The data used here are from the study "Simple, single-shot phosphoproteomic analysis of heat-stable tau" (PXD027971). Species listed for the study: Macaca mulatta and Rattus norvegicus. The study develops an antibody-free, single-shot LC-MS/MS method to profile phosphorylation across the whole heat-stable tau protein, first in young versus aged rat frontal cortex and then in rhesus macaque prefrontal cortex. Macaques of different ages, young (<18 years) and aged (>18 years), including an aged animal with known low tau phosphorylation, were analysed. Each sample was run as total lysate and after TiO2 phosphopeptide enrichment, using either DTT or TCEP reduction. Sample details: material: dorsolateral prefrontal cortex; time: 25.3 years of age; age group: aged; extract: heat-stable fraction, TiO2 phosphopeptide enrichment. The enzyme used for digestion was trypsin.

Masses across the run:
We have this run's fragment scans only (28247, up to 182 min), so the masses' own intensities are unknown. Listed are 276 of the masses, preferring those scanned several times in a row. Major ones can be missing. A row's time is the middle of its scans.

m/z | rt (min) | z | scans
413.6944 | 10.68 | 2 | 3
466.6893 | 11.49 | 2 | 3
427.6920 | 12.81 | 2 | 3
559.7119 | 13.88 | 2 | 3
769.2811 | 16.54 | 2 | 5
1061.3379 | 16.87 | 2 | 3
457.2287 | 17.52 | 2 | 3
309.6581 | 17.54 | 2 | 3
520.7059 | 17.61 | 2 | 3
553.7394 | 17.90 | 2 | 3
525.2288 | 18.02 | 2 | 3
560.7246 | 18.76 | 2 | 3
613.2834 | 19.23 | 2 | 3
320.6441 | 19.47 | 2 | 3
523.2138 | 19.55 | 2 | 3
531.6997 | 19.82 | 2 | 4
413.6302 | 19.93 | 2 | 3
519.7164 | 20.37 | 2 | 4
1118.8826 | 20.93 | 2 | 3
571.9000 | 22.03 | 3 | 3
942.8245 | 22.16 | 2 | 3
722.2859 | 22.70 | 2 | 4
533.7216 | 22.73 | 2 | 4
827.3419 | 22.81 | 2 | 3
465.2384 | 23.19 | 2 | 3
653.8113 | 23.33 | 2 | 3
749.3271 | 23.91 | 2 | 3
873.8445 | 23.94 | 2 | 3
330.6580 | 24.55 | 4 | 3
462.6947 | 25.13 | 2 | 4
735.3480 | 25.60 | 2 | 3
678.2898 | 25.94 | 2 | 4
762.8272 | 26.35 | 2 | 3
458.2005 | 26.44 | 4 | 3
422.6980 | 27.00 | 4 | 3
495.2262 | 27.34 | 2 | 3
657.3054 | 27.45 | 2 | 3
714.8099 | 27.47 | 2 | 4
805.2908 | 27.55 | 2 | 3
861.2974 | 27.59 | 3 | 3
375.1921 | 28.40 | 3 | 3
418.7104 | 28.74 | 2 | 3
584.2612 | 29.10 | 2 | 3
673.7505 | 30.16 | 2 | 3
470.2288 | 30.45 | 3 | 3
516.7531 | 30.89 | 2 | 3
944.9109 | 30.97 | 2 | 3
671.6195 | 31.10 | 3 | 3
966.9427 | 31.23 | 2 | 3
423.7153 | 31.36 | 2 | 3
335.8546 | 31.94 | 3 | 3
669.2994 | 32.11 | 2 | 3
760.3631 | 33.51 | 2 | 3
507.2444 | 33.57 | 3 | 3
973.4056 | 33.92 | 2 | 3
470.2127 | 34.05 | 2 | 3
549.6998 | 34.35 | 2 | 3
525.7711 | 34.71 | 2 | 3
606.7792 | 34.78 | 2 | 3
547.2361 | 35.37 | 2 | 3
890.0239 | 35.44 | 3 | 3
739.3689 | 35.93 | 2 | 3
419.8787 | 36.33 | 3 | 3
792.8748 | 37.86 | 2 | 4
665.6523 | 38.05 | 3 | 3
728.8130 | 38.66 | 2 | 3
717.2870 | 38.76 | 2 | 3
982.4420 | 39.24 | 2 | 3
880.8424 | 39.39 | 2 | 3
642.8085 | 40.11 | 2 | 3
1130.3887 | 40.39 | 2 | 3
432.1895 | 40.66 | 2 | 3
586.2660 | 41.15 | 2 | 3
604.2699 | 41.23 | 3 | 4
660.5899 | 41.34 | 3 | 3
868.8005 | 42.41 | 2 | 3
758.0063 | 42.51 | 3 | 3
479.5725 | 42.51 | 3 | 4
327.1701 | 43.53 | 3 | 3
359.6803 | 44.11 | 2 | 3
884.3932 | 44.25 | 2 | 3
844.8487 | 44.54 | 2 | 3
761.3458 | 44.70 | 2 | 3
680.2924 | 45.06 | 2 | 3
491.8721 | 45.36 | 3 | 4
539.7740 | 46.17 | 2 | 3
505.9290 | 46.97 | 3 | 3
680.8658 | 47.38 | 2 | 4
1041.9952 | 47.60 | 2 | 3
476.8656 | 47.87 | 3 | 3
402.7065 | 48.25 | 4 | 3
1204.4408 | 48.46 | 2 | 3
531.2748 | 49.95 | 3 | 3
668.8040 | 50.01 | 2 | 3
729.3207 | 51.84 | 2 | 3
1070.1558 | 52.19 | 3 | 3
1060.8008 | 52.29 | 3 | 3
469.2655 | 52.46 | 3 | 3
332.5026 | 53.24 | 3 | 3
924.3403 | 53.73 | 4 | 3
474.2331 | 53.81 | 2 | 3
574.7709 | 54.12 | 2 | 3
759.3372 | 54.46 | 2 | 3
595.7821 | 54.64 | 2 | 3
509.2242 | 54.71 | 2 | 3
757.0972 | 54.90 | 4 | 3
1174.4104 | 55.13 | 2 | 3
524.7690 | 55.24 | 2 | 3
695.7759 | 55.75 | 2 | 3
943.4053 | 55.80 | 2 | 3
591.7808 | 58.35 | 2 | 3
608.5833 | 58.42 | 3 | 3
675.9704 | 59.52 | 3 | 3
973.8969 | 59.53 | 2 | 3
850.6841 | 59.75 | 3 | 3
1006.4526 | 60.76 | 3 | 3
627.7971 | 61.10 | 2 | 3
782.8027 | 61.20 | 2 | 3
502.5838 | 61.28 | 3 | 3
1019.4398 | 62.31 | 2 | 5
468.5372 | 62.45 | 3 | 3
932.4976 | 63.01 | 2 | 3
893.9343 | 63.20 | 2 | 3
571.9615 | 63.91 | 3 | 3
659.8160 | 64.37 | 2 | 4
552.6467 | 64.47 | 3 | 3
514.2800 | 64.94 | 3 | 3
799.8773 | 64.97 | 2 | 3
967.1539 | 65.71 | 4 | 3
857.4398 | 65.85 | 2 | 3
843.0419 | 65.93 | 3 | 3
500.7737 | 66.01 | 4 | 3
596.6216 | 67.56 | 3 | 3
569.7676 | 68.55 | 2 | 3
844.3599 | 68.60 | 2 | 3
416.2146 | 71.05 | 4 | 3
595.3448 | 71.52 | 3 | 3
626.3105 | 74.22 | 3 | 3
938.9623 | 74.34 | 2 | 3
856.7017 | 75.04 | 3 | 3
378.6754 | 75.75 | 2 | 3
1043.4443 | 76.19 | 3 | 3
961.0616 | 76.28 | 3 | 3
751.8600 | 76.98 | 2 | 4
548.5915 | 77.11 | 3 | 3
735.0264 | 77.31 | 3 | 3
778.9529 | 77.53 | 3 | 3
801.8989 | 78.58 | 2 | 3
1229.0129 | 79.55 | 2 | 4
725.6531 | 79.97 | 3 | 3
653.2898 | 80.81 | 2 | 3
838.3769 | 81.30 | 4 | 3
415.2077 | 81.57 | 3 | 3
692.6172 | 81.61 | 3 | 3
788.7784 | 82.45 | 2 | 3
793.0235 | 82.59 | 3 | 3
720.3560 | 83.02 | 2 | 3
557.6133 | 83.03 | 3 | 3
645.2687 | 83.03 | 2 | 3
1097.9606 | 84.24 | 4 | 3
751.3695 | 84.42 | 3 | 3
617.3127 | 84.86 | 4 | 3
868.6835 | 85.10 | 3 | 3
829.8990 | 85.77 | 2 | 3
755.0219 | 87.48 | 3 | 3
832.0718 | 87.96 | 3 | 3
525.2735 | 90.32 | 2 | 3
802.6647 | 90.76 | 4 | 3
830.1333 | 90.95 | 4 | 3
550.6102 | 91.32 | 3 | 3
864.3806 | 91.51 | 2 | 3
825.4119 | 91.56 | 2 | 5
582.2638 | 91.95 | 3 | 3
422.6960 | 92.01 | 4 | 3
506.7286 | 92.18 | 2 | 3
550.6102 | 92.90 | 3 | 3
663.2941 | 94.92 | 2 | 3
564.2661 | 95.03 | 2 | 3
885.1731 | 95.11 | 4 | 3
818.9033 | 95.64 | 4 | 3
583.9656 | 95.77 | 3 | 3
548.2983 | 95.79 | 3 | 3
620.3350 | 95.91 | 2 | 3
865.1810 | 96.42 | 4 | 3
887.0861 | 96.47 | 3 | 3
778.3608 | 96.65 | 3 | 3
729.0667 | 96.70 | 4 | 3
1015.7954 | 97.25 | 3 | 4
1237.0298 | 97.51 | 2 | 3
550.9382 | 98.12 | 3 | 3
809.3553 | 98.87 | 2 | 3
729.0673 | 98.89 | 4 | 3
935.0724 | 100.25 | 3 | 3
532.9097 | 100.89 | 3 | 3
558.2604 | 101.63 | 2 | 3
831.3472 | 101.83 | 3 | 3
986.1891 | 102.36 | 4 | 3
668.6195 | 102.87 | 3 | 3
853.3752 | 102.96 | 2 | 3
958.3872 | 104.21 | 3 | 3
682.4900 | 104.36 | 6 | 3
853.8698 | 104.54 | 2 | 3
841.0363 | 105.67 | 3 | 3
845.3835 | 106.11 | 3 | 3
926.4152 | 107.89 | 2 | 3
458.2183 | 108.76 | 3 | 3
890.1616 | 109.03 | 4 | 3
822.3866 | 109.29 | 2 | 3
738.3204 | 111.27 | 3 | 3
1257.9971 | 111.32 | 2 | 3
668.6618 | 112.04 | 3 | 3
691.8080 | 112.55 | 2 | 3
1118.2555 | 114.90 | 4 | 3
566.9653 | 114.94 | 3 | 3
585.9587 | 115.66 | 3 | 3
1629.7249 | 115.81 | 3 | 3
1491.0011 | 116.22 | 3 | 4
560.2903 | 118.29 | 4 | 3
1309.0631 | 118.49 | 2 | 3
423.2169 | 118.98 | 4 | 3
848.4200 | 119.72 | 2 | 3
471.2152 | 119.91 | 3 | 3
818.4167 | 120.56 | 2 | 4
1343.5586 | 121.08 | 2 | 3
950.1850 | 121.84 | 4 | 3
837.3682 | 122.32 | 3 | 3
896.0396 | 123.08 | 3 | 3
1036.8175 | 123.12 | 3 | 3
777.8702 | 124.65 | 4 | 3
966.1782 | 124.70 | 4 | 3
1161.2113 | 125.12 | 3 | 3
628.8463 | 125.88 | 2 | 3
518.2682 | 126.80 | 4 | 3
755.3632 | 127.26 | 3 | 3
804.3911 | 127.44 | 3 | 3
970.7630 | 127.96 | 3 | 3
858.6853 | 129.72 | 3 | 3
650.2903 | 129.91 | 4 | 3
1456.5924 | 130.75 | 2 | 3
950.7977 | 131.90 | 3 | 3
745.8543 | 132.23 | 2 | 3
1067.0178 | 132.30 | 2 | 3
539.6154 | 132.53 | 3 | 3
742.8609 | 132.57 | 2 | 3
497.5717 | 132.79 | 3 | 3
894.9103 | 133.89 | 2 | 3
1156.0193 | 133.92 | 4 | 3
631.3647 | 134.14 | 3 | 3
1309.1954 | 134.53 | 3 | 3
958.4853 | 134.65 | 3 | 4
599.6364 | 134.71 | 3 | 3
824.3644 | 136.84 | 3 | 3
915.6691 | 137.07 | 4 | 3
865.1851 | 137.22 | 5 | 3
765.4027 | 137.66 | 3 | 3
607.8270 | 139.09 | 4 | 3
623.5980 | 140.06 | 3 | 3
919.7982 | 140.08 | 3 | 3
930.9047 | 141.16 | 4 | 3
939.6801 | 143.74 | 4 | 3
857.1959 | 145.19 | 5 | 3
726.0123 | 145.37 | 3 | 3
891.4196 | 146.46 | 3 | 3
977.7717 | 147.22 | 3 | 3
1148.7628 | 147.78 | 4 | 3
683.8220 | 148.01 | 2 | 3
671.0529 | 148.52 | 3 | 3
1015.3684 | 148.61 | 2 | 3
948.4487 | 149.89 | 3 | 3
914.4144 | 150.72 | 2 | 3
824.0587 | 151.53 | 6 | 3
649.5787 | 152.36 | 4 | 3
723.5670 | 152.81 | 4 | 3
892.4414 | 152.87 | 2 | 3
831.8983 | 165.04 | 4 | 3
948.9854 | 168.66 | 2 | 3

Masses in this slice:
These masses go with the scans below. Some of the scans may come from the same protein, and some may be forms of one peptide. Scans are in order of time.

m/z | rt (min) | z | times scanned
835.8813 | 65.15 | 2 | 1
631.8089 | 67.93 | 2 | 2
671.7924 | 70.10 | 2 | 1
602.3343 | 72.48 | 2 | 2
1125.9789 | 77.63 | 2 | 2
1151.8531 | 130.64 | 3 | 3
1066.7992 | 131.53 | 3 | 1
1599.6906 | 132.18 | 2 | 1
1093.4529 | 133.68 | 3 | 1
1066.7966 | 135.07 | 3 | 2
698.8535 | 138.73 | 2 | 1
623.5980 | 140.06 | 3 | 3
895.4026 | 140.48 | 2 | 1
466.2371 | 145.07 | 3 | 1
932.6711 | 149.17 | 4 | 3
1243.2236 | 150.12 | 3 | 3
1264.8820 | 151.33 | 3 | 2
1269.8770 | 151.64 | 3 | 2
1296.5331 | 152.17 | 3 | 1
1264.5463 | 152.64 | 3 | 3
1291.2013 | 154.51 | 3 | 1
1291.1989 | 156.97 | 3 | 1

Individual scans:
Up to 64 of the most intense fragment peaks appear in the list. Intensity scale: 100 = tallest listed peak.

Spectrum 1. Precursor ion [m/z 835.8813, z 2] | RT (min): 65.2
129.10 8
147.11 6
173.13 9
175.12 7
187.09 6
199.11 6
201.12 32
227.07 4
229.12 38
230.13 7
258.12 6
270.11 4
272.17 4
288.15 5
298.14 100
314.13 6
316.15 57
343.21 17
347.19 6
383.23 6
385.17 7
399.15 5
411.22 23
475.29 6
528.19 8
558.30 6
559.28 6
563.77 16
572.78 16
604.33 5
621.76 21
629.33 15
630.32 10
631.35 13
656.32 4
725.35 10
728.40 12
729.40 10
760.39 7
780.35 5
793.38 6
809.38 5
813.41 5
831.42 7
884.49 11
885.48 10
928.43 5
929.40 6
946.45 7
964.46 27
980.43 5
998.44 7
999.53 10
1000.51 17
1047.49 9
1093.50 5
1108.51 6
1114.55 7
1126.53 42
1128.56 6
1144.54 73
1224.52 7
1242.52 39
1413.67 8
Hits:
1. DLSIPTDASS[+79.9663]EKAEK 0.65
2. DLSIPTDAS[+79.9663]SEKAEK 0.30
Source protein: Microtubule-associated protein (EGK_04746, G7N8T0)
Ion assignments (first sequence):
- 129.10: y1-H2O
- 147.11: y1
- 199.11: internal PT
- 201.12: a2
- 229.12: b2
- 288.15: a3
- 298.14: b3-H2O
- 314.13: internal PTD
- 316.15: b3
- 347.19: y3
- 385.17: internal PTDA
- 411.22: b4-H2O
- 475.29: y4
- 572.78: y11-H3PO4^2
- 604.33: y5
- 621.76: y11^2
- 760.39: y7-H3PO4
- 831.42: y8-H3PO4
- 929.40: y8
- 946.45: y9-H3PO4
- 1047.49: y10-H3PO4
- 1144.54: y11-H3PO4
- 1224.52: y11-H2O
- 1242.52: y11

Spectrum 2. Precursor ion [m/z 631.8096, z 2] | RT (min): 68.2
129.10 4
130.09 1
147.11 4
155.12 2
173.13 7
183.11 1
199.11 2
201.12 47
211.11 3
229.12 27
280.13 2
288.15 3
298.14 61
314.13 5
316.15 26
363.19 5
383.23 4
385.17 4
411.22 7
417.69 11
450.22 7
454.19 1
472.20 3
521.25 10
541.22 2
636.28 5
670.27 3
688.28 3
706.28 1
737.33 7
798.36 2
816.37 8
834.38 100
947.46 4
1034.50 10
Hits:
1. DLSIPTDASSEK 0.99
Source protein: Microtubule-associated protein (EGK_04746, G7N8T0)
Ion assignments:
- 129.10: y1-H2O
- 130.09: y1-NH3
- 147.11: y1
- 199.11: internal PT
- 201.12: a2
- 211.11: b2-H2O
- 229.12: b2
- 288.15: a3
- 298.14: b3-H2O
- 314.13: internal PTD
- 316.15: b3
- 363.19: y3
- 385.17: internal PTDA
- 411.22: b4-H2O
- 417.69: y8^2
- 450.22: y4
- 472.20: internal PTDAS
- 521.25: y5
- 636.28: y6
- 737.33: y7
- 816.37: y8-H2O
- 834.38: y8
- 947.46: y9
- 1034.50: y10

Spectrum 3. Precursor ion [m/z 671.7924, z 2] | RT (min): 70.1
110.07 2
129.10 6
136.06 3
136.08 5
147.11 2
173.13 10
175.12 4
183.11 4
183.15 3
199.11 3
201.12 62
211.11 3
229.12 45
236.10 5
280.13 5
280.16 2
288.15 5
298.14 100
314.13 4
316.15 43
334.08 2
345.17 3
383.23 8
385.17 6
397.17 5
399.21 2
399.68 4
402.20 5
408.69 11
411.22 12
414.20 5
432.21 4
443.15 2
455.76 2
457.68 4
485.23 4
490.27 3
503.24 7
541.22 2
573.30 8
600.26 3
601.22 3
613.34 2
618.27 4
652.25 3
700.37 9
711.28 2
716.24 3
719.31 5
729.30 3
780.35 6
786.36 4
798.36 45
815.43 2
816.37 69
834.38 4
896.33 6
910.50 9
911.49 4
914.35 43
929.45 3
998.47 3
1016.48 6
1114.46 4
Against scan 2, the neutral mass is about 79.97 Da heavier. Recurring here: scan 2's b2, b3 and y1. Shifted by that mass, divided by the ion's charge: that scan's y3 to 443.15, y5 to 601.22, y6 to 716.24, y8 to 914.35, y8^2 to 457.68.
Hits:
1. DLSIPTDASS[+79.9663]EK 0.95
Source protein: Microtubule-associated protein (EGK_04746, G7N8T0)
Ion assignments:
- 129.10: y1-H2O
- 147.11: y1
- 199.11: internal PT
- 201.12: a2
- 211.11: b2-H2O
- 229.12: b2
- 288.15: a3
- 298.14: b3-H2O
- 314.13: internal PTD
- 316.15: b3
- 345.17: y3-H3PO4
- 385.17: internal PTDA
- 408.69: y8-H3PO4^2
- 411.22: b4-H2O
- 432.21: y4-H3PO4
- 443.15: y3
- 457.68: y8^2
- 503.24: y5-H3PO4
- 601.22: y5
- 618.27: y6-H3PO4
- 716.24: y6
- 719.31: y7-H3PO4
- 816.37: y8-H3PO4
- 896.33: y8-H2O
- 914.35: y8
- 929.45: y9-H3PO4
- 1016.48: y10-H3PO4
- 1114.46: y10

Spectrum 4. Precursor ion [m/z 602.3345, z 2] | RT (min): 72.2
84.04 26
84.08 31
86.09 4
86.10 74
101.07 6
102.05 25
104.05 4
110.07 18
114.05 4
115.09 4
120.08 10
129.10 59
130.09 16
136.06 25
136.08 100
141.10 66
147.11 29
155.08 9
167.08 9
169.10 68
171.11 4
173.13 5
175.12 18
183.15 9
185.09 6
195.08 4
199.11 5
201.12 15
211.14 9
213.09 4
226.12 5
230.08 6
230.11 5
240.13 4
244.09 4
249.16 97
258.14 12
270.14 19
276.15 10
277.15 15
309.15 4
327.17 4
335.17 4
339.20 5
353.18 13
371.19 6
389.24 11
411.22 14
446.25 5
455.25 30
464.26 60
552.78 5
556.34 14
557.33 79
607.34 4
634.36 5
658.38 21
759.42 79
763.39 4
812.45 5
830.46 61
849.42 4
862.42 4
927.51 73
Hits:
1. YLPATTPALEK 0.99
Source protein: Microtubule-associated protein (EGK_04746, G7N8T0)
Ion assignments:
- 84.04: imm E-H2O
- 84.08: imm K-NH3
- 86.10: imm L/I
- 102.05: imm E
- 129.10: y1-H2O
- 130.09: y1-NH3
- 136.08: imm Y
- 141.10: internal PA-CO
- 147.11: y1
- 169.10: internal PA
- 171.11: internal TP-CO
- 183.15: internal LP-CO
- 199.11: internal TP
- 211.14: internal LP
- 249.16: a2
- 258.14: y2-H2O
- 270.14: internal PAT
- 276.15: y2
- 277.15: b2
- 371.19: internal PATT
- 389.24: y3
- 411.22: internal PALE
- 455.25: y9-H2O^2
- 464.26: y9^2
- 557.33: y5
- 658.38: y6
- 759.42: y7
- 812.45: y8-H2O
- 830.46: y8
- 927.51: y9

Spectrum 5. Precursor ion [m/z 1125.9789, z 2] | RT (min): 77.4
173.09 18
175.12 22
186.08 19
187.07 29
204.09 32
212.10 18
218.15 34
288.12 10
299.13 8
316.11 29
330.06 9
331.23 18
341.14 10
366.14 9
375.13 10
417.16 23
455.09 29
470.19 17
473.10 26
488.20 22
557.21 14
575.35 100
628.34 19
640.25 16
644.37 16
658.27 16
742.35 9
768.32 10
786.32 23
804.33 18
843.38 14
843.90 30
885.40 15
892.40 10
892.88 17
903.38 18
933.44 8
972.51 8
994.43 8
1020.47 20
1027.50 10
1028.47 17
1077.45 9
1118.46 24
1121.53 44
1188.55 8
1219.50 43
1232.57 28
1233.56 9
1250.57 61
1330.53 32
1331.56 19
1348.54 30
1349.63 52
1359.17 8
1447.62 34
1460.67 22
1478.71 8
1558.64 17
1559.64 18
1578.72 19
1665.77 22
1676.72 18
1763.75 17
Hits:
1. ATGEESTQVETSC[+57.0215]ES[+79.9663]PFLAK 0.99
Source protein: Microtubule-associated protein (EGK_04746, G7N8T0)
Ion assignments:
- 173.09: b2
- 187.07: internal GE
- 212.10: b3-H2O
- 218.15: y2
- 288.12: internal TGE
- 316.11: internal GEE
- 331.23: y3
- 341.14: b4-H2O
- 417.16: internal TGEE
- 470.19: b5-H2O
- 488.20: b5
- 575.35: y5
- 644.37: y6-H3PO4
- 658.27: b7-H2O
- 742.35: y6
- 786.32: b8-H2O
- 804.33: b8
- 1020.47: y9-H3PO4
- 1118.46: y9
- 1121.53: y10-H3PO4
- 1219.50: y10
- 1250.57: y11-H3PO4
- 1330.53: y11-H2O
- 1348.54: y11
- 1349.63: y12-H3PO4
- 1447.62: y12
- 1558.64: y13-NH3
- 1559.64: y13-NH3+i
- 1665.77: y15-H3PO4
- 1676.72: y14
- 1763.75: y15

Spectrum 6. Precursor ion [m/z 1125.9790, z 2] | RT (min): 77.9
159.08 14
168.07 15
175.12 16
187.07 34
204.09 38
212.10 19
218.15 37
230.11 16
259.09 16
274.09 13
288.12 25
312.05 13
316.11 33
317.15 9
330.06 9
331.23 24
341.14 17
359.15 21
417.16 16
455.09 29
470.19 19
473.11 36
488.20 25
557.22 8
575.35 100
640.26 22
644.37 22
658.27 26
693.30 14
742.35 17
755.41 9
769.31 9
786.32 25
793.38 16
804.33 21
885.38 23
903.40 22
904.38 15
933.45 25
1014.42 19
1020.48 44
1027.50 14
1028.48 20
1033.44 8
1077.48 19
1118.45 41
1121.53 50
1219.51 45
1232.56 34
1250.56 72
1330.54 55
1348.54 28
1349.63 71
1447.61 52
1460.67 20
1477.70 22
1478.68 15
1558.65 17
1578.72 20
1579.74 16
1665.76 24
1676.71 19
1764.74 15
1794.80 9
Same precursor as scan 5. Recurring here: that scan's y3, y5, y6, y9, y10, y11, y12 and y14.
Hits:
1. ATGEESTQVETSC[+57.0215]ES[+79.9663]PFLAK 0.99
Source protein: Microtubule-associated protein (EGK_04746, G7N8T0)
Ion assignments:
- 159.08: internal TG
- 187.07: internal GE
- 212.10: b3-H2O
- 218.15: y2
- 230.11: b3
- 259.09: internal EE
- 288.12: internal TGE
- 316.11: internal GEE
- 317.15: internal STQ
- 331.23: y3
- 341.14: b4-H2O
- 359.15: b4
- 417.16: internal TGEE
- 470.19: b5-H2O
- 488.20: b5
- 557.22: b6-H2O
- 575.35: y5
- 644.37: y6-H3PO4
- 658.27: b7-H2O
- 742.35: y6
- 786.32: b8-H2O
- 804.33: b8
- 885.38: b9-H2O
- 903.40: b9
- 933.45: y8-H3PO4
- 1020.48: y9-H3PO4
- 1118.45: y9
- 1121.53: y10-H3PO4
- 1219.51: y10
- 1250.56: y11-H3PO4
- 1330.54: y11-H2O
- 1348.54: y11
- 1349.63: y12-H3PO4
- 1447.61: y12
- 1477.70: y13-H3PO4
- 1558.65: y13-NH3
- 1578.72: y14-H3PO4
- 1665.76: y15-H3PO4
- 1676.71: y14
- 1794.80: y16-H3PO4

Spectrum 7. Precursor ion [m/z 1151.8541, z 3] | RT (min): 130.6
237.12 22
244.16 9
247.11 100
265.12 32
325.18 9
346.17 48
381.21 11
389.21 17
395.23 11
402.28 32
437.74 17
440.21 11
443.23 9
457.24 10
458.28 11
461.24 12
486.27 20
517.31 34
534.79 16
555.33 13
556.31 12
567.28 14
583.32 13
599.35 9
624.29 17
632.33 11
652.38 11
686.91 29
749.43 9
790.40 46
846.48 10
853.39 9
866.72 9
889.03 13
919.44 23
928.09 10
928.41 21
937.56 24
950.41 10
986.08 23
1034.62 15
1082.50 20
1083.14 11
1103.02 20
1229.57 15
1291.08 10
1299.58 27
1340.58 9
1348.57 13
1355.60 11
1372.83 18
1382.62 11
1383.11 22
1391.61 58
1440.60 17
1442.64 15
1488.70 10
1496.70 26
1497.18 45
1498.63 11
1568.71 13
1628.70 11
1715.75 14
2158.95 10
Hits:
1. YTVPLPSPVQDSENLSGESGS[+79.9663]FYEGTDDKVR 0.85
2. YTVPLPSPVQDSENLSGES[+79.9663]GSFYEGTDDKVR 0.15
Source protein: Microtubule-associated protein (EGK_04746, G7N8T0)
Ion assignments (first sequence):
- 237.12: a2
- 247.11: b2-H2O
- 265.12: b2
- 325.18: internal PVQ
- 346.17: b3-H2O
- 381.21: internal PSPV
- 395.23: internal PLPS
- 402.28: y3
- 440.21: internal PVQD
- 443.23: b4-H2O
- 461.24: b4
- 517.31: y4
- 556.31: b5-H2O
- 624.29: internal PSPVQD
- 632.33: y5
- 790.40: y7
- 919.44: y8
- 1082.50: y9
- 1229.57: y10
- 1299.58: y24-H3PO4^2
- 1348.57: y24^2
- 1355.60: y12-H3PO4
- 1391.61: y26-H3PO4^2
- 1440.60: y26^2
- 1442.64: y13-H3PO4
- 1628.70: y15-H3PO4
- 1715.75: y16-H3PO4
- 2158.95: y20-H3PO4

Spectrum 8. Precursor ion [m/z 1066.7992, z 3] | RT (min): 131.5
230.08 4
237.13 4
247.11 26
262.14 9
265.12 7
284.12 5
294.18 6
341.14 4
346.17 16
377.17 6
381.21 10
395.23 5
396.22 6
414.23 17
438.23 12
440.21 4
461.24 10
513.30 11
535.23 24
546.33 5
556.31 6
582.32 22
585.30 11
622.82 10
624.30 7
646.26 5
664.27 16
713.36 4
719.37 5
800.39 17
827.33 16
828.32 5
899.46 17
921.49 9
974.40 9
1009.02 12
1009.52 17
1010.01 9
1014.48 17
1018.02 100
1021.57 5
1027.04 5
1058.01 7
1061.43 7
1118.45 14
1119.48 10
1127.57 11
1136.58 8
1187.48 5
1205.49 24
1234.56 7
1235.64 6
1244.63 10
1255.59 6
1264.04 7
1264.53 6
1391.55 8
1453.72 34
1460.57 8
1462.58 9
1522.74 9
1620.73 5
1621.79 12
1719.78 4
Hits:
1. YTVPLPS[+79.9663]PVQDSENLSGESGSFYEGTDDK 0.40
2. YTVPLPSPVQDSENLS[+79.9663]GESGSFYEGTDDK 0.40
3. YTVPLPSPVQDS[+79.9663]ENLSGESGSFYEGTDDK 0.10
Source protein: Microtubule-associated protein (EGK_04746, G7N8T0)
Ion assignments (first sequence):
- 237.13: a2
- 247.11: b2-H2O
- 262.14: y2
- 265.12: b2
- 346.17: b3-H2O
- 377.17: y3
- 440.21: internal PVQD
- 461.24: b4
- 535.23: y5
- 556.31: b5-H2O
- 646.26: y6-H2O
- 664.27: y6
- 827.33: y7
- 974.40: y8
- 1061.43: y9
- 1118.45: y10
- 1187.48: y11-H2O
- 1205.49: y11
- 1264.04: y24-H3PO4^2
- 1391.55: y13
- 1460.57: y14-H2O

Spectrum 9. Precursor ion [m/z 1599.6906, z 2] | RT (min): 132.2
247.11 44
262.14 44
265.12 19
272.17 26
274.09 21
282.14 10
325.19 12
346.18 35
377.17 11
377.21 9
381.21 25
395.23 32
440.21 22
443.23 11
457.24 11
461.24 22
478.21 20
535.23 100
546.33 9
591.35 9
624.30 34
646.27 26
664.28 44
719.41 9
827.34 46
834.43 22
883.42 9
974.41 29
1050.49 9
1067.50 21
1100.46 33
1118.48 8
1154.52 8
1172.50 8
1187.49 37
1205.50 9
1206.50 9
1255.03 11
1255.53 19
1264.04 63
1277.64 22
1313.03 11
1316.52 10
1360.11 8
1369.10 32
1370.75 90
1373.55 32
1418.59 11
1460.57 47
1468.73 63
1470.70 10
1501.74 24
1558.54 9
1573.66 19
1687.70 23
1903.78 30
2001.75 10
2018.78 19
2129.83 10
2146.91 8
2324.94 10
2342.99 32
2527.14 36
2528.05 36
Against scan 7, this peptide measures about 255.17 Da lighter. Shared peaks include that scan's b2 and b4. Moved by the same mass: scan 7's y4 to 262.14 (y2 here), y5 to 377.17 (y3 here), y7 to 535.23 (y5 here), y8 to 664.28 (y6 here), y9 to 827.34 (y7 here).
Hits:
1. YTVPLPSPVQDSENLSGESGS[+79.9663]FYEGTDDK 0.75
2. YTVPLPSPVQDSENLSGES[+79.9663]GSFYEGTDDK 0.25
Source protein: Microtubule-associated protein (EGK_04746, G7N8T0)
Ion assignments (first sequence):
- 247.11: b2-H2O
- 262.14: y2
- 265.12: b2
- 282.14: internal PSP
- 325.19: internal PVQ
- 346.18: b3-H2O
- 377.17: y3
- 381.21: internal PSPV
- 395.23: internal PLPS
- 440.21: internal PVQD
- 443.23: b4-H2O
- 461.24: b4
- 478.21: y4
- 535.23: y5
- 591.35: internal PLPSPV
- 624.30: internal PSPVQD
- 646.27: y6-H2O
- 664.28: y6
- 827.34: y7
- 974.41: y8
- 1100.46: y10-H3PO4
- 1187.49: y11-H3PO4
- 1264.04: y24-H3PO4^2
- 1313.03: y24^2
- 1316.52: y12-H3PO4
- 1369.10: y26-H3PO4^2
- 1373.55: y13-H3PO4
- 1460.57: y14-H3PO4
- 1558.54: y14
- 1573.66: y15-H3PO4
- 1687.70: y16-H3PO4
- 1903.78: y18-H3PO4
- 2001.75: y18
- 2018.78: y19-H3PO4
- 2342.99: y22-H3PO4
- 2528.05: y23

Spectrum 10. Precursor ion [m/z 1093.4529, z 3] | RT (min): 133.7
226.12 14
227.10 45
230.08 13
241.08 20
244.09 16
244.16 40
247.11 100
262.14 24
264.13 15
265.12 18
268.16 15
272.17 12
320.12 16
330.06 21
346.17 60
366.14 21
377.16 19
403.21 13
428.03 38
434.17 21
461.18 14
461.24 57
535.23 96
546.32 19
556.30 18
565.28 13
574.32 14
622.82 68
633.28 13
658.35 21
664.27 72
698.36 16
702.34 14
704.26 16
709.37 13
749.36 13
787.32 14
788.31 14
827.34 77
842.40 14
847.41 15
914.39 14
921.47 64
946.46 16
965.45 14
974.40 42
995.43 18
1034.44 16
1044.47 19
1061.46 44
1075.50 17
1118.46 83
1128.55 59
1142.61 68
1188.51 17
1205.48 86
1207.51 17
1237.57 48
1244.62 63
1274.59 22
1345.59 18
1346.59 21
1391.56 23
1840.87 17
Hits:
1. YTVPLPS[+79.9663]PVQDSENLS[+79.9663]GESGSFYEGTDDK 0.60
2. YTVPLPS[+79.9663]PVQDS[+79.9663]ENLSGESGSFYEGTDDK 0.15
3. YTVPLPSPVQDS[+79.9663]ENLS[+79.9663]GESGSFYEGTDDK 0.15
Source protein: Microtubule-associated protein (EGK_04746, G7N8T0)
Ion assignments (first sequence):
- 247.11: b2-H2O
- 262.14: y2
- 265.12: b2
- 346.17: b3-H2O
- 377.16: y3
- 461.18: y4-NH3
- 461.24: b4
- 535.23: y5
- 556.30: b5-H2O
- 574.32: b5
- 664.27: y6
- 787.32: y15-H3PO4^2
- 827.34: y7
- 974.40: y8
- 1061.46: y9
- 1118.46: y10
- 1205.48: y11
- 1346.59: b12-H2O
- 1391.56: y13

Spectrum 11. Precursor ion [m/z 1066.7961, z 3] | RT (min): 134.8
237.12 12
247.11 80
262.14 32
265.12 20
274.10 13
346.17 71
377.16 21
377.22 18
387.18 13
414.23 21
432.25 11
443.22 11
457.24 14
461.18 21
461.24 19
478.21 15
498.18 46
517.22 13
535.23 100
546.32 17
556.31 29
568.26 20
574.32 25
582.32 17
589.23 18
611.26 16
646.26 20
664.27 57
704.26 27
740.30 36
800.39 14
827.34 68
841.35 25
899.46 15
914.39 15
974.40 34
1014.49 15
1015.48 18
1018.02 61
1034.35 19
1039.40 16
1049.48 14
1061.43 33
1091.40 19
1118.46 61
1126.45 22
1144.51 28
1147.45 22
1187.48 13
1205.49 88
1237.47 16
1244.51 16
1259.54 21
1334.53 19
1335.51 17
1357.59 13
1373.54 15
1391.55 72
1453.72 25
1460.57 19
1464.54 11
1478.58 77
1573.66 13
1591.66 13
Against scan 7, this peptide measures about 255.17 Da lighter. Shared peaks include scan 7's b2 and b4. Shifted by that mass: scan 7's y4 to 262.14 (y2 here), y5 to 377.16 (y3 here), y7 to 535.23 (y5 here), y8 to 664.27 (y6 here), y9 to 827.34 (y7 here).
Hits:
1. YTVPLPS[+79.9663]PVQDSENLSGESGSFYEGTDDK 0.80
2. YTVPLPSPVQDS[+79.9663]ENLSGESGSFYEGTDDK 0.20
Source protein: Microtubule-associated protein (EGK_04746, G7N8T0)
Ion assignments (first sequence):
- 237.12: a2
- 247.11: b2-H2O
- 262.14: y2
- 265.12: b2
- 274.10: internal SGE
- 346.17: b3-H2O
- 377.16: y3
- 387.18: internal LSGE
- 443.22: b4-H2O
- 461.18: internal PS[+79.9663]PV
- 461.24: b4
- 478.21: y4
- 517.22: y5-H2O
- 535.23: y5
- 546.32: a5
- 556.31: b5-H2O
- 574.32: b5
- 589.23: internal PS[+79.9663]PVQ
- 646.26: y6-H2O
- 664.27: y6
- 704.26: internal PS[+79.9663]PVQD
- 827.34: y7
- 974.40: y8
- 1061.43: y9
- 1118.46: y10
- 1187.48: y11-H2O
- 1205.49: y11
- 1334.53: y12
- 1373.54: y13-H2O
- 1391.55: y13
- 1460.57: y14-H2O
- 1478.58: y14
- 1573.66: y15-H2O
- 1591.66: y15

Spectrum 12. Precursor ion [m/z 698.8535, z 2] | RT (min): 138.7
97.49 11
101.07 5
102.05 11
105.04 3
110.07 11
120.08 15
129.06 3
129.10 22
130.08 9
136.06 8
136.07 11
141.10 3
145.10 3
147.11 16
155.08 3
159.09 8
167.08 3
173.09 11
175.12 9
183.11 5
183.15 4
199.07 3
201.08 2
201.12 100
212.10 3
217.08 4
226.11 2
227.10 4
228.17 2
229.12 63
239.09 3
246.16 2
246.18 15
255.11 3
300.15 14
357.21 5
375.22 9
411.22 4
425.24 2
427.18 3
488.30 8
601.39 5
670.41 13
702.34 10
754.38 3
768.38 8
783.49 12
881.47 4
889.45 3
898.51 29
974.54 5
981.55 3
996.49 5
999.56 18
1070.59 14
Hits:
1. DLATDLS[+79.9663]LIEVK 0.99
Source protein: Microtubule-associated protein (EGK_04746, G7N8T0)
Ion assignments:
- 102.05: imm E
- 129.10: y1-H2O
- 130.08: y1-NH3
- 145.10: internal AT-CO
- 147.11: y1
- 155.08: internal AT-H2O
- 173.09: internal AT
- 199.07: internal TD-H2O
- 201.12: a2
- 217.08: internal TD
- 228.17: y2-H2O
- 229.12: b2
- 246.18: y2
- 300.15: b3
- 357.21: y3-H2O
- 375.22: y3
- 488.30: y4
- 601.39: y5
- 670.41: y6-H3PO4
- 768.38: y6
- 783.49: y7-H3PO4
- 881.47: y7
- 898.51: y8-H3PO4
- 996.49: y8
- 999.56: y9-H3PO4
- 1070.59: y10-H3PO4

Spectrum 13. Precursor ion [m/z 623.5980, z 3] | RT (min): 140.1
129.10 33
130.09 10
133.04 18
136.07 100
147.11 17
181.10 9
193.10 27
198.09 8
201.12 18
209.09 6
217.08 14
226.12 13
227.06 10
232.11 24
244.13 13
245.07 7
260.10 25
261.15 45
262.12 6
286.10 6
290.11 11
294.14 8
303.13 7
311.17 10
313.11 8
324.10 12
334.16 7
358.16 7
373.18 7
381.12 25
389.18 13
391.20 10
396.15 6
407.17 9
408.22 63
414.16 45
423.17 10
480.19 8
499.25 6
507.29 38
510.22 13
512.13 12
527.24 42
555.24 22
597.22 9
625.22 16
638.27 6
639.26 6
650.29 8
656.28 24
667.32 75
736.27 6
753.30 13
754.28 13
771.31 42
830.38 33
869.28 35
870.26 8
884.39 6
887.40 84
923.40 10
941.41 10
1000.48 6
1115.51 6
Hits:
1. TDS[+79.9663]QLEDLGYC[+57.0215]VFNK 0.80
2. T[+79.9663]DSQLEDLGYC[+57.0215]VFNK 0.15
Source protein: Microtubule-associated protein (EGK_04746, G7N8T0)
Ion assignments (first sequence):
- 129.10: y1-H2O
- 130.09: y1-NH3
- 133.04: imm C(cam)
- 136.07: imm Y
- 147.11: y1
- 217.08: b2
- 227.06: internal ED-H2O
- 232.11: internal C[+57.0215]V-CO
- 244.13: y2-NH3
- 245.07: internal ED
- 260.10: internal C[+57.0215]V
- 261.15: y2
- 262.12: internal FN
- 286.10: b3-H3PO4
- 324.10: internal YC[+57.0215]
- 334.16: y5^2
- 358.16: internal LED
- 381.12: internal GYC[+57.0215]
- 391.20: y3-NH3
- 407.17: internal C[+57.0215]VF
- 408.22: y3
- 414.16: b4-H3PO4
- 423.17: internal YC[+57.0215]V
- 480.19: internal GYC[+57.0215]V
- 507.29: y4
- 512.13: b4
- 527.24: b5-H3PO4
- 597.22: a5
- 625.22: b5
- 650.29: y5-NH3
- 656.28: b6-H3PO4
- 667.32: y5
- 771.31: b7-H3PO4
- 830.38: y6
- 869.28: b7
- 884.39: b8-H3PO4
- 887.40: y7
- 941.41: b9-H3PO4
- 1000.48: y8
- 1115.51: y9

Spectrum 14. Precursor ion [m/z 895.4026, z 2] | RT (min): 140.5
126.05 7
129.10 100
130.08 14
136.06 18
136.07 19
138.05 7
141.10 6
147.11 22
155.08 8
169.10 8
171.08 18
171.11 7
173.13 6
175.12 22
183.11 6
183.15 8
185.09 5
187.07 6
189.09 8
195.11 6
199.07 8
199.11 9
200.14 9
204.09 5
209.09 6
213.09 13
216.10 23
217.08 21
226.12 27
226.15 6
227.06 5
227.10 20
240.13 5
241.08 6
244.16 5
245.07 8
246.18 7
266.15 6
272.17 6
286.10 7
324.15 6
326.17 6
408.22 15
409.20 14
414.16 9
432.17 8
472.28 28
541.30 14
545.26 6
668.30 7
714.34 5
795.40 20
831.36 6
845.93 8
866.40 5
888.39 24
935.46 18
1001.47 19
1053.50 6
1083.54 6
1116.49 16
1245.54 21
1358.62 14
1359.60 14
Hits:
1. TDSQLEDLGYC[+57.0215]VFN[+0.9840]K 0.95
Source protein: Microtubule-associated protein (EGK_04746, G7N8T0)
Ion assignments:
- 129.10: y1-H2O
- 130.08: y1-NH3
- 136.07: imm Y
- 147.11: y1
- 189.09: a2
- 199.07: b2-H2O
- 217.08: b2
- 286.10: b3-H2O
- 409.20: y3
- 414.16: b4-H2O
- 432.17: b4
- 545.26: b5
- 668.30: y5
- 831.36: y6
- 888.39: y7
- 1001.47: y8
- 1116.49: y9
- 1245.54: y10
- 1358.62: y11

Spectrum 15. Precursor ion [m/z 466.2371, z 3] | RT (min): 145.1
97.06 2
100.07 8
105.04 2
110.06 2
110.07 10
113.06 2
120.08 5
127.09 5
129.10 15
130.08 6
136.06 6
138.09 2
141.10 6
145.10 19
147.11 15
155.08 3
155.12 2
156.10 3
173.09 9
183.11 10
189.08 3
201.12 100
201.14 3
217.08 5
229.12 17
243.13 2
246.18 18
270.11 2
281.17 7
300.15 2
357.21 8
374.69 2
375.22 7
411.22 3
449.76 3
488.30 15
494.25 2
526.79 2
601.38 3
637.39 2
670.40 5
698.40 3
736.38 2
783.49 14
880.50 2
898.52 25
The same neutral mass as scan 12, at another charge, but 6 min later. Recurring here: scan 12's b2, b3, y1, y2, y3, y4 and y5.
Hits:
1. DLATDLS[+79.9663]LIEVK 0.99
Source protein: Microtubule-associated protein (EGK_04746, G7N8T0)
Ion assignments:
- 129.10: y1-H2O
- 130.08: y1-NH3
- 145.10: internal AT-CO
- 147.11: y1
- 155.08: internal AT-H2O
- 173.09: internal AT
- 189.08: internal TD-CO
- 201.12: a2
- 217.08: internal TD
- 229.12: b2
- 243.13: internal IE
- 246.18: y2
- 300.15: b3
- 357.21: y3-H2O
- 375.22: y3
- 449.76: y8-H3PO4^2
- 488.30: y4
- 601.38: y5
- 670.40: y6-H3PO4
- 783.49: y7-H3PO4
- 898.52: y8-H3PO4

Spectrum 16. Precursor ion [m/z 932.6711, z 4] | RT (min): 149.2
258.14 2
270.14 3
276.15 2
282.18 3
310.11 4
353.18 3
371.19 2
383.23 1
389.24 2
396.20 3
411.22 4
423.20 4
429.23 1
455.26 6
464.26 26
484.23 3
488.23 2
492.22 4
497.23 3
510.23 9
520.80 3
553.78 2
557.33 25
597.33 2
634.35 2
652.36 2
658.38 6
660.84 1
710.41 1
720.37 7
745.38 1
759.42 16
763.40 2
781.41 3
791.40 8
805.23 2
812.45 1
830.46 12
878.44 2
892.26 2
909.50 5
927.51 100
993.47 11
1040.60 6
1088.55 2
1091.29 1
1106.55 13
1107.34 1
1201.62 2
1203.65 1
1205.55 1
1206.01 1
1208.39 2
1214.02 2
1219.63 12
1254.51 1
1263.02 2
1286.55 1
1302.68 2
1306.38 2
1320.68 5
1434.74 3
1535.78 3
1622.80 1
Relative to scan 4, the neutral mass is about 2524.00 Da heavier. Shared peaks include scan 4's y2, y3, y5, y6, y7, y8, y9 and y9^2.
Hits:
1. GHDLSPLASDILTNTSGS[+79.9663]M[+15.9949]DEGDDYLPATTPALEK 0.75
2. GHDLSPLASDILTNTS[+79.9663]GSM[+15.9949]DEGDDYLPATTPALEK 0.20
Source protein: Microtubule-associated protein (EGK_04746, G7N8T0)
Ion assignments (first sequence):
- 258.14: y2-H2O
- 270.14: internal PAT
- 276.15: y2
- 282.18: internal PLA
- 310.11: b3
- 371.19: internal PATT
- 383.23: internal LPAT
- 389.24: y3
- 396.20: b8^2
- 411.22: internal PALE
- 423.20: b4
- 429.23: internal SDIL
- 455.26: y9-H2O^2
- 464.26: y9^2
- 488.23: b10-H2O^2
- 492.22: b5-H2O
- 497.23: b10^2
- 510.23: b5
- 520.80: y10^2
- 553.78: b11^2
- 557.33: y5
- 597.33: internal PLASDI
- 658.38: y6
- 660.84: b13^2
- 720.37: b7
- 759.42: y7
- 791.40: b8
- 812.45: y8-H2O
- 830.46: y8
- 878.44: b9
- 909.50: y9-H2O
- 927.51: y9
- 993.47: b10
- 1040.60: y10
- 1106.55: b11
- 1201.62: b12-H2O
- 1214.02: b24-H3PO4^2
- 1219.63: b12
- 1320.68: b13
- 1535.78: b15
- 1622.80: b16

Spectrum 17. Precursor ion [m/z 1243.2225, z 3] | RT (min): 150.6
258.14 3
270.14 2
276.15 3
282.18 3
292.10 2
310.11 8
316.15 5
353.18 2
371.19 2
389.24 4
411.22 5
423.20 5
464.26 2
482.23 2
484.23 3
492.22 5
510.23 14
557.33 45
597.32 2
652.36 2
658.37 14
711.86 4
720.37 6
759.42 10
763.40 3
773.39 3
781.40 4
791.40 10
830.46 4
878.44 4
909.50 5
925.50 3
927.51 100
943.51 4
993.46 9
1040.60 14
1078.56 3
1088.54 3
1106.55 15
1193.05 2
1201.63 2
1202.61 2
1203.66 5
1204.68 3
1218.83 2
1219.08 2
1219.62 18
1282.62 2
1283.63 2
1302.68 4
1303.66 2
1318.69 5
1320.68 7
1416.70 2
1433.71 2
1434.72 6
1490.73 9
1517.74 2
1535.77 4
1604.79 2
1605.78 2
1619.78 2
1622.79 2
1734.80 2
Against scan 4, this peptide measures about 2523.99 Da heavier. The peaks in common include scan 4's y2, y3, y5, y6, y7, y8, y9 and y9^2.
Hits:
1. GHDLSPLASDILTNTSGS[+79.9663]M[+15.9949]DEGDDYLPATTPALEK 0.70
2. GHDLSPLASDILTNTS[+79.9663]GSM[+15.9949]DEGDDYLPATTPALEK 0.25
Source protein: Microtubule-associated protein (EGK_04746, G7N8T0)
Ion assignments (first sequence):
- 258.14: y2-H2O
- 270.14: internal PAT
- 276.15: y2
- 282.18: internal PLA
- 292.10: b3-H2O
- 310.11: b3
- 316.15: internal DLS
- 371.19: internal PATT
- 389.24: y3
- 411.22: internal PALE
- 423.20: b4
- 464.26: y9^2
- 482.23: a5
- 492.22: b5-H2O
- 510.23: b5
- 557.33: y5
- 597.32: internal PLASDI
- 658.37: y6
- 720.37: b7
- 759.42: y7
- 763.40: a8
- 773.39: b8-H2O
- 791.40: b8
- 830.46: y8
- 878.44: b9
- 909.50: y9-H2O
- 927.51: y9
- 993.46: b10
- 1040.60: y10
- 1088.54: b11-H2O
- 1106.55: b11
- 1201.63: b12-H2O
- 1203.66: y11
- 1219.62: b12
- 1318.69: y12
- 1320.68: b13
- 1416.70: b14-H2O
- 1433.71: y13
- 1434.72: b14
- 1490.73: y14
- 1517.74: b15-H2O
- 1535.77: b15
- 1604.79: b16-H2O
- 1605.78: b16-NH3
- 1619.78: y15
- 1622.79: b16
- 1734.80: y16

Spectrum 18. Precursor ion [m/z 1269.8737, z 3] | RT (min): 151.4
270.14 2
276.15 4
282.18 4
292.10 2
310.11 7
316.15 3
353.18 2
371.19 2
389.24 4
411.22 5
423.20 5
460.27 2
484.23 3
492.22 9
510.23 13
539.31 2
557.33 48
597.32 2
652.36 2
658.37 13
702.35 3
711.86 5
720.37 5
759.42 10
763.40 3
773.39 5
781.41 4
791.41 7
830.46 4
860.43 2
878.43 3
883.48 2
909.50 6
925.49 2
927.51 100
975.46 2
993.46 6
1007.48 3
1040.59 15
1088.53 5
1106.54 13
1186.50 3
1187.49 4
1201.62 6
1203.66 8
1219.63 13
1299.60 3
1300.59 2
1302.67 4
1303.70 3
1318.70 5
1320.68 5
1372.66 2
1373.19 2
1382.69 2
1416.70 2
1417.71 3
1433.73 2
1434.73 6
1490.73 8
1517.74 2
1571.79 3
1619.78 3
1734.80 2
Compared with scan 4, the neutral mass is about 2603.94 Da heavier. The peaks in common include that scan's y2, y3, y5, y6, y7, y8 and y9.
Hits:
1. GHDLSPLASDILTNTS[+79.9663]GS[+79.9663]M[+15.9949]DEGDDYLPATTPALEK 0.55
2. GHDLSPLASDILTNT[+79.9663]S[+79.9663]GSM[+15.9949]DEGDDYLPATTPALEK 0.25
3. GHDLSPLASDILTNT[+79.9663]SGS[+79.9663]M[+15.9949]DEGDDYLPATTPALEK 0.20
Source protein: Microtubule-associated protein (EGK_04746, G7N8T0)
Ion assignments (first sequence):
- 270.14: internal PAT
- 276.15: y2
- 282.18: internal PLA
- 292.10: b3-H2O
- 310.11: b3
- 316.15: internal DLS
- 371.19: internal PATT
- 389.24: y3
- 411.22: internal PALE
- 423.20: b4
- 460.27: y4
- 492.22: b5-H2O
- 510.23: b5
- 557.33: y5
- 597.32: internal PLASDI
- 658.37: y6
- 702.35: b7-H2O
- 720.37: b7
- 759.42: y7
- 773.39: b8-H2O
- 791.41: b8
- 830.46: y8
- 860.43: b9-H2O
- 878.43: b9
- 909.50: y9-H2O
- 927.51: y9
- 975.46: b10-H2O
- 993.46: b10
- 1040.59: y10
- 1088.53: b11-H2O
- 1106.54: b11
- 1201.62: b12-H2O
- 1203.66: y11
- 1219.63: b12
- 1302.67: b13-H2O
- 1320.68: b13
- 1416.70: b14-H2O
- 1417.71: b14-H2O+i
- 1434.73: b14
- 1490.73: y14
- 1619.78: y15
- 1734.80: y16

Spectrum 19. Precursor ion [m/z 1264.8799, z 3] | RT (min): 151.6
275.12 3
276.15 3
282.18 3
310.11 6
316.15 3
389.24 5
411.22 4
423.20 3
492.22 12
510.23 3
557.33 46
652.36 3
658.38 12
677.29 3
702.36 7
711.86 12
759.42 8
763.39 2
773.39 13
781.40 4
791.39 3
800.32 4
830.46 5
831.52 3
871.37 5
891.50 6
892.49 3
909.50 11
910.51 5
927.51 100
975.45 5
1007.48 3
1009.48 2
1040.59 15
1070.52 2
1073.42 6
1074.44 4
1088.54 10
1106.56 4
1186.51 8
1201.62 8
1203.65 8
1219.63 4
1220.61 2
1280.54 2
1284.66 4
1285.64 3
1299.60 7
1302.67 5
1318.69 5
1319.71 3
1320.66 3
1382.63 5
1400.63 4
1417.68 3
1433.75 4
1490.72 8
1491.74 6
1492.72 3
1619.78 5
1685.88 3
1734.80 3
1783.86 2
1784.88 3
Hits:
1. GHDLS[+79.9663]PLASDILTNTS[+79.9663]GSMDEGDDYLPATTPALEK with an M+1 precursor 0.40
2. GHDLS[+79.9663]PLASDILTNTSGS[+79.9663]MDEGDDYLPATTPALEK with an M+1 precursor 0.35
3. GHDLS[+79.9663]PLASDILTNT[+79.9663]SGSMDEGDDYLPATTPALEK with an M+1 precursor 0.20
Source protein: Microtubule-associated protein (EGK_04746, G7N8T0)
Ion assignments (first sequence):
- 276.15: y2
- 282.18: internal PLA
- 310.11: b3
- 316.15: internal SDI
- 389.24: y3
- 411.22: internal PALE
- 423.20: b4
- 492.22: b5-H3PO4
- 557.33: y5
- 658.38: y6
- 702.36: b7-H3PO4
- 759.42: y7
- 773.39: b8-H3PO4
- 830.46: y8
- 871.37: b8
- 909.50: y9-H2O
- 927.51: y9
- 975.45: b10-H3PO4
- 1040.59: y10
- 1073.42: b10
- 1088.54: b11-H3PO4
- 1186.51: b11
- 1201.62: b12-H3PO4
- 1203.65: y11
- 1299.60: b12
- 1302.67: b13-H3PO4
- 1318.69: y12
- 1382.63: b13-H2O
- 1400.63: b13
- 1490.72: y14
- 1619.78: y15
- 1734.80: y16

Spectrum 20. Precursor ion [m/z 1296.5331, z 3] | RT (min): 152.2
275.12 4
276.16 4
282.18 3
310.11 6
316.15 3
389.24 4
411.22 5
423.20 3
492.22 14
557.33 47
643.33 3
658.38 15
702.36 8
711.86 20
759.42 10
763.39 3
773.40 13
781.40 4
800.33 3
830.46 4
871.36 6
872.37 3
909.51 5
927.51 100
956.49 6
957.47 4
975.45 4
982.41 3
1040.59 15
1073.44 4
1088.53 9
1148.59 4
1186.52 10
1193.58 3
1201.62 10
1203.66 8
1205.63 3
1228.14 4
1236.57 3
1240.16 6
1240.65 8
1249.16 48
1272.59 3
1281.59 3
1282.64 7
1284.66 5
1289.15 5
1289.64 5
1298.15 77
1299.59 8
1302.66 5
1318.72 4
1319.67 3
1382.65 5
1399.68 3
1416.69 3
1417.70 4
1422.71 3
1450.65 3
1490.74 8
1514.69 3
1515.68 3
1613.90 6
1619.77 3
Hits:
1. GHDLS[+79.9663]PLASDILTNTS[+79.9663]GS[+79.9663]M[+15.9949]DEGDDYLPATTPALEK 0.50
2. GHDLS[+79.9663]PLASDILTNT[+79.9663]SGS[+79.9663]M[+15.9949]DEGDDYLPATTPALEK 0.25
3. GHDLS[+79.9663]PLASDILTNT[+79.9663]S[+79.9663]GSM[+15.9949]DEGDDYLPATTPALEK 0.20
Source protein: Microtubule-associated protein (EGK_04746, G7N8T0)
Ion assignments (first sequence):
- 276.16: y2
- 282.18: internal PLA
- 310.11: b3
- 316.15: internal SDI
- 389.24: y3
- 411.22: internal PALE
- 423.20: b4
- 492.22: b5-H3PO4
- 557.33: y5
- 658.38: y6
- 702.36: b7-H3PO4
- 759.42: y7
- 773.40: b8-H3PO4
- 800.33: b7
- 830.46: y8
- 871.36: b8
- 909.51: y9-H2O
- 927.51: y9
- 975.45: b10-H3PO4
- 1040.59: y10
- 1073.44: b10
- 1088.53: b11-H3PO4
- 1186.52: b11
- 1201.62: b12-H3PO4
- 1203.66: y11
- 1281.59: b12-H2O
- 1299.59: b12
- 1302.66: b13-H3PO4
- 1382.65: b13-H2O
- 1490.74: y14
- 1514.69: b14
- 1515.68: b14+i
- 1619.77: y15

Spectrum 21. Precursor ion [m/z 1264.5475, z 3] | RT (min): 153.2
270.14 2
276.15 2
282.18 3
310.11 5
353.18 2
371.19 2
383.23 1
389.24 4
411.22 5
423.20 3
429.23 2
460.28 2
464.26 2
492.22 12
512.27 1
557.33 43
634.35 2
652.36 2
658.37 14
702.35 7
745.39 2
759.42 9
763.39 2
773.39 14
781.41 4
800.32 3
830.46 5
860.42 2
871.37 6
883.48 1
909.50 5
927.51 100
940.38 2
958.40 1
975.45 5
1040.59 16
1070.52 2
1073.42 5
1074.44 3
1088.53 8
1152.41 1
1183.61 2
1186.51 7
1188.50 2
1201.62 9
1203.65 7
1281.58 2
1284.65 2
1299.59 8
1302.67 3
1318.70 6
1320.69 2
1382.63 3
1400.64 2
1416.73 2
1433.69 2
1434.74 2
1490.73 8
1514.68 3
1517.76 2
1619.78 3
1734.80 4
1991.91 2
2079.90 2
Relative to scan 4, the neutral mass is about 2587.97 Da heavier. Shared peaks include that scan's y2, y3, y5, y6, y7, y8, y9 and y9^2.
Hits:
1. GHDLS[+79.9663]PLASDILTNTS[+79.9663]GSMDEGDDYLPATTPALEK 0.50
2. GHDLS[+79.9663]PLASDILTNTSGS[+79.9663]MDEGDDYLPATTPALEK 0.40
3. GHDLS[+79.9663]PLASDILTNT[+79.9663]SGSMDEGDDYLPATTPALEK 0.10
Source protein: Microtubule-associated protein (EGK_04746, G7N8T0)
Ion assignments (first sequence):
- 270.14: internal PAT
- 276.15: y2
- 282.18: internal PLA
- 310.11: b3
- 371.19: internal PATT
- 383.23: internal LPAT
- 389.24: y3
- 411.22: internal PALE
- 423.20: b4
- 429.23: internal SDIL
- 460.28: y4
- 464.26: y9^2
- 492.22: b5-H3PO4
- 557.33: y5
- 658.37: y6
- 702.35: b7-H3PO4
- 759.42: y7
- 773.39: b8-H3PO4
- 830.46: y8
- 860.42: b9-H3PO4
- 871.37: b8
- 909.50: y9-H2O
- 927.51: y9
- 940.38: b9-H2O
- 958.40: b9
- 975.45: b10-H3PO4
- 1040.59: y10
- 1073.42: b10
- 1088.53: b11-H3PO4
- 1186.51: b11
- 1201.62: b12-H3PO4
- 1203.65: y11
- 1281.58: b12-H2O
- 1299.59: b12
- 1302.67: b13-H3PO4
- 1382.63: b13-H2O
- 1400.64: b13
- 1490.73: y14
- 1514.68: b14
- 1517.76: b15-H3PO4
- 1619.78: y15
- 1734.80: y16

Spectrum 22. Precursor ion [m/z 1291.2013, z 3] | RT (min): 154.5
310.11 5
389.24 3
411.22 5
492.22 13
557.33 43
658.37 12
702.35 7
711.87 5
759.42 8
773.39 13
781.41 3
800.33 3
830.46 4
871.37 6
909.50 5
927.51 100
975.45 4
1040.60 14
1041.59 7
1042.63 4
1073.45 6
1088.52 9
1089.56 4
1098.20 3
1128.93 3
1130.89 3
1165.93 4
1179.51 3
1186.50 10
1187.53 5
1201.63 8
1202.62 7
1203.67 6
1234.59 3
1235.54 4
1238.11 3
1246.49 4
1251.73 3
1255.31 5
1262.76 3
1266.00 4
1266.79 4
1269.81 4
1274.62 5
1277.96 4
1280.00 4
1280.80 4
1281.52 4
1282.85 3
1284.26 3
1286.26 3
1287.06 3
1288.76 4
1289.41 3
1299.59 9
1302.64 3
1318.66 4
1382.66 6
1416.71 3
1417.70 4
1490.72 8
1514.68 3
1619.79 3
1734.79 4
Relative to scan 4, the neutral mass is about 2667.93 Da heavier. Recurring here: that scan's y3, y5, y6, y7, y8 and y9.
Hits:
1. GHDLS[+79.9663]PLASDILTNTS[+79.9663]GS[+79.9663]MDEGDDYLPATTPALEK 0.65
2. GHDLS[+79.9663]PLASDILTNT[+79.9663]S[+79.9663]GSMDEGDDYLPATTPALEK 0.15
3. GHDLS[+79.9663]PLASDILTNT[+79.9663]SGS[+79.9663]MDEGDDYLPATTPALEK 0.15
Source protein: Microtubule-associated protein (EGK_04746, G7N8T0)
Ion assignments (first sequence):
- 310.11: b3
- 389.24: y3
- 411.22: internal PALE
- 492.22: b5-H3PO4
- 557.33: y5
- 658.37: y6
- 702.35: b7-H3PO4
- 759.42: y7
- 773.39: b8-H3PO4
- 800.33: b7
- 830.46: y8
- 871.37: b8
- 909.50: y9-H2O
- 927.51: y9
- 975.45: b10-H3PO4
- 1040.60: y10
- 1088.52: b11-H3PO4
- 1128.93: y20^2
- 1186.50: b11
- 1201.63: b12-H3PO4
- 1203.67: y11
- 1299.59: b12
- 1416.71: b14-H3PO4
- 1490.72: y14
- 1514.68: b14
- 1619.79: y15
- 1734.79: y16

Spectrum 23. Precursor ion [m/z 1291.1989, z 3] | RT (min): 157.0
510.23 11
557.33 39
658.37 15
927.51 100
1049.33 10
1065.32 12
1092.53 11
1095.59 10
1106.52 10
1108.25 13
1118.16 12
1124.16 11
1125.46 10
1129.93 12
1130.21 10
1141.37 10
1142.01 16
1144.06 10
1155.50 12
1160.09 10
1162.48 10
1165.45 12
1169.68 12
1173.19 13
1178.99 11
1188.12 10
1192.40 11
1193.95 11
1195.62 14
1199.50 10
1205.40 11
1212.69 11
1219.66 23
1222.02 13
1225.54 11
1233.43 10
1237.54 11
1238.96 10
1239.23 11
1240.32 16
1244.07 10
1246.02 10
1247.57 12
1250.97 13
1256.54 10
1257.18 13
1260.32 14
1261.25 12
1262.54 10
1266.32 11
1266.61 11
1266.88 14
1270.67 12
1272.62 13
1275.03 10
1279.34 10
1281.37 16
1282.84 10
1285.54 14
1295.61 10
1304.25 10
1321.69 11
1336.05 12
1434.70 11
Hits: unidentified

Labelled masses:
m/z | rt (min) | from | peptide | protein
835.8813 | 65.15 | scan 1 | DLSIPTDASS[+79.9663]EKAEK (site uncertain) | Microtubule-associated protein (G7N8T0)
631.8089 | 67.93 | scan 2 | DLSIPTDASSEK | Microtubule-associated protein (G7N8T0)
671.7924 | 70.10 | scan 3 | DLSIPTDASS[+79.9663]EK | Microtubule-associated protein (G7N8T0)
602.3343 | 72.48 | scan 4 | YLPATTPALEK | Microtubule-associated protein (G7N8T0)
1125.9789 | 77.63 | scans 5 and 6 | ATGEESTQVETSC[+57.0215]ES[+79.9663]PFLAK | Microtubule-associated protein (G7N8T0)
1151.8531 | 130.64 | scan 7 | YTVPLPSPVQDSENLSGESGS[+79.9663]FYEGTDDKVR (site uncertain) | Microtubule-associated protein (G7N8T0)
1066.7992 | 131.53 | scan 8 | YTVPLPS[+79.9663]PVQDSENLSGESGSFYEGTDDK (site uncertain) | Microtubule-associated protein (G7N8T0)
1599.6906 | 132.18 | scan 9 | YTVPLPSPVQDSENLSGESGS[+79.9663]FYEGTDDK (site uncertain) | Microtubule-associated protein (G7N8T0)
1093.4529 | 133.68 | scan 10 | YTVPLPS[+79.9663]PVQDSENLS[+79.9663]GESGSFYEGTDDK (site uncertain) | Microtubule-associated protein (G7N8T0)
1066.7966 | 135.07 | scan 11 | YTVPLPS[+79.9663]PVQDSENLSGESGSFYEGTDDK (site uncertain) | Microtubule-associated protein (G7N8T0)
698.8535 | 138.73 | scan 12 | DLATDLS[+79.9663]LIEVK | Microtubule-associated protein (G7N8T0)
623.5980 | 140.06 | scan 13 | TDS[+79.9663]QLEDLGYC[+57.0215]VFNK (site uncertain) | Microtubule-associated protein (G7N8T0)
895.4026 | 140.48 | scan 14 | TDSQLEDLGYC[+57.0215]VFN[+0.9840]K | Microtubule-associated protein (G7N8T0)
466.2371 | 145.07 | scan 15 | DLATDLS[+79.9663]LIEVK | Microtubule-associated protein (G7N8T0)
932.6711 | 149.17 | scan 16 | GHDLSPLASDILTNTSGS[+79.9663]M[+15.9949]DEGDDYLPATTPALEK (site uncertain) | Microtubule-associated protein (G7N8T0)
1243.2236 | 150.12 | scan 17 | GHDLSPLASDILTNTSGS[+79.9663]M[+15.9949]DEGDDYLPATTPALEK (site uncertain) | Microtubule-associated protein (G7N8T0)
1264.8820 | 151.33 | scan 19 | GHDLS[+79.9663]PLASDILTNTS[+79.9663]GSMDEGDDYLPATTPALEK with an M+1 precursor (site uncertain) | Microtubule-associated protein (G7N8T0)
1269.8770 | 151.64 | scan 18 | GHDLSPLASDILTNTS[+79.9663]GS[+79.9663]M[+15.9949]DEGDDYLPATTPALEK (site uncertain) | Microtubule-associated protein (G7N8T0)
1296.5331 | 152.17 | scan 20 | GHDLS[+79.9663]PLASDILTNTS[+79.9663]GS[+79.9663]M[+15.9949]DEGDDYLPATTPALEK (site uncertain) | Microtubule-associated protein (G7N8T0)
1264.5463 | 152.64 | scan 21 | GHDLS[+79.9663]PLASDILTNTS[+79.9663]GSMDEGDDYLPATTPALEK (site uncertain) | Microtubule-associated protein (G7N8T0)
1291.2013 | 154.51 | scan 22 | GHDLS[+79.9663]PLASDILTNTS[+79.9663]GS[+79.9663]MDEGDDYLPATTPALEK (site uncertain) | Microtubule-associated protein (G7N8T0)
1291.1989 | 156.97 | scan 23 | unlabelled | -

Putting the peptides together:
- Scans 1, 2, 3, 4, 5, 6, 7, 8, 9, 10, 11, 12, 13, 14, 15, 16, 17, 18, 19, 20, 21 and 22: 9 peptides of Microtubule-associated protein (EGK_04746, G7N8T0). These scans cover residues 721-755, 774-793, 860-905, 907-918 and 1003-1017 of its 1827 residues.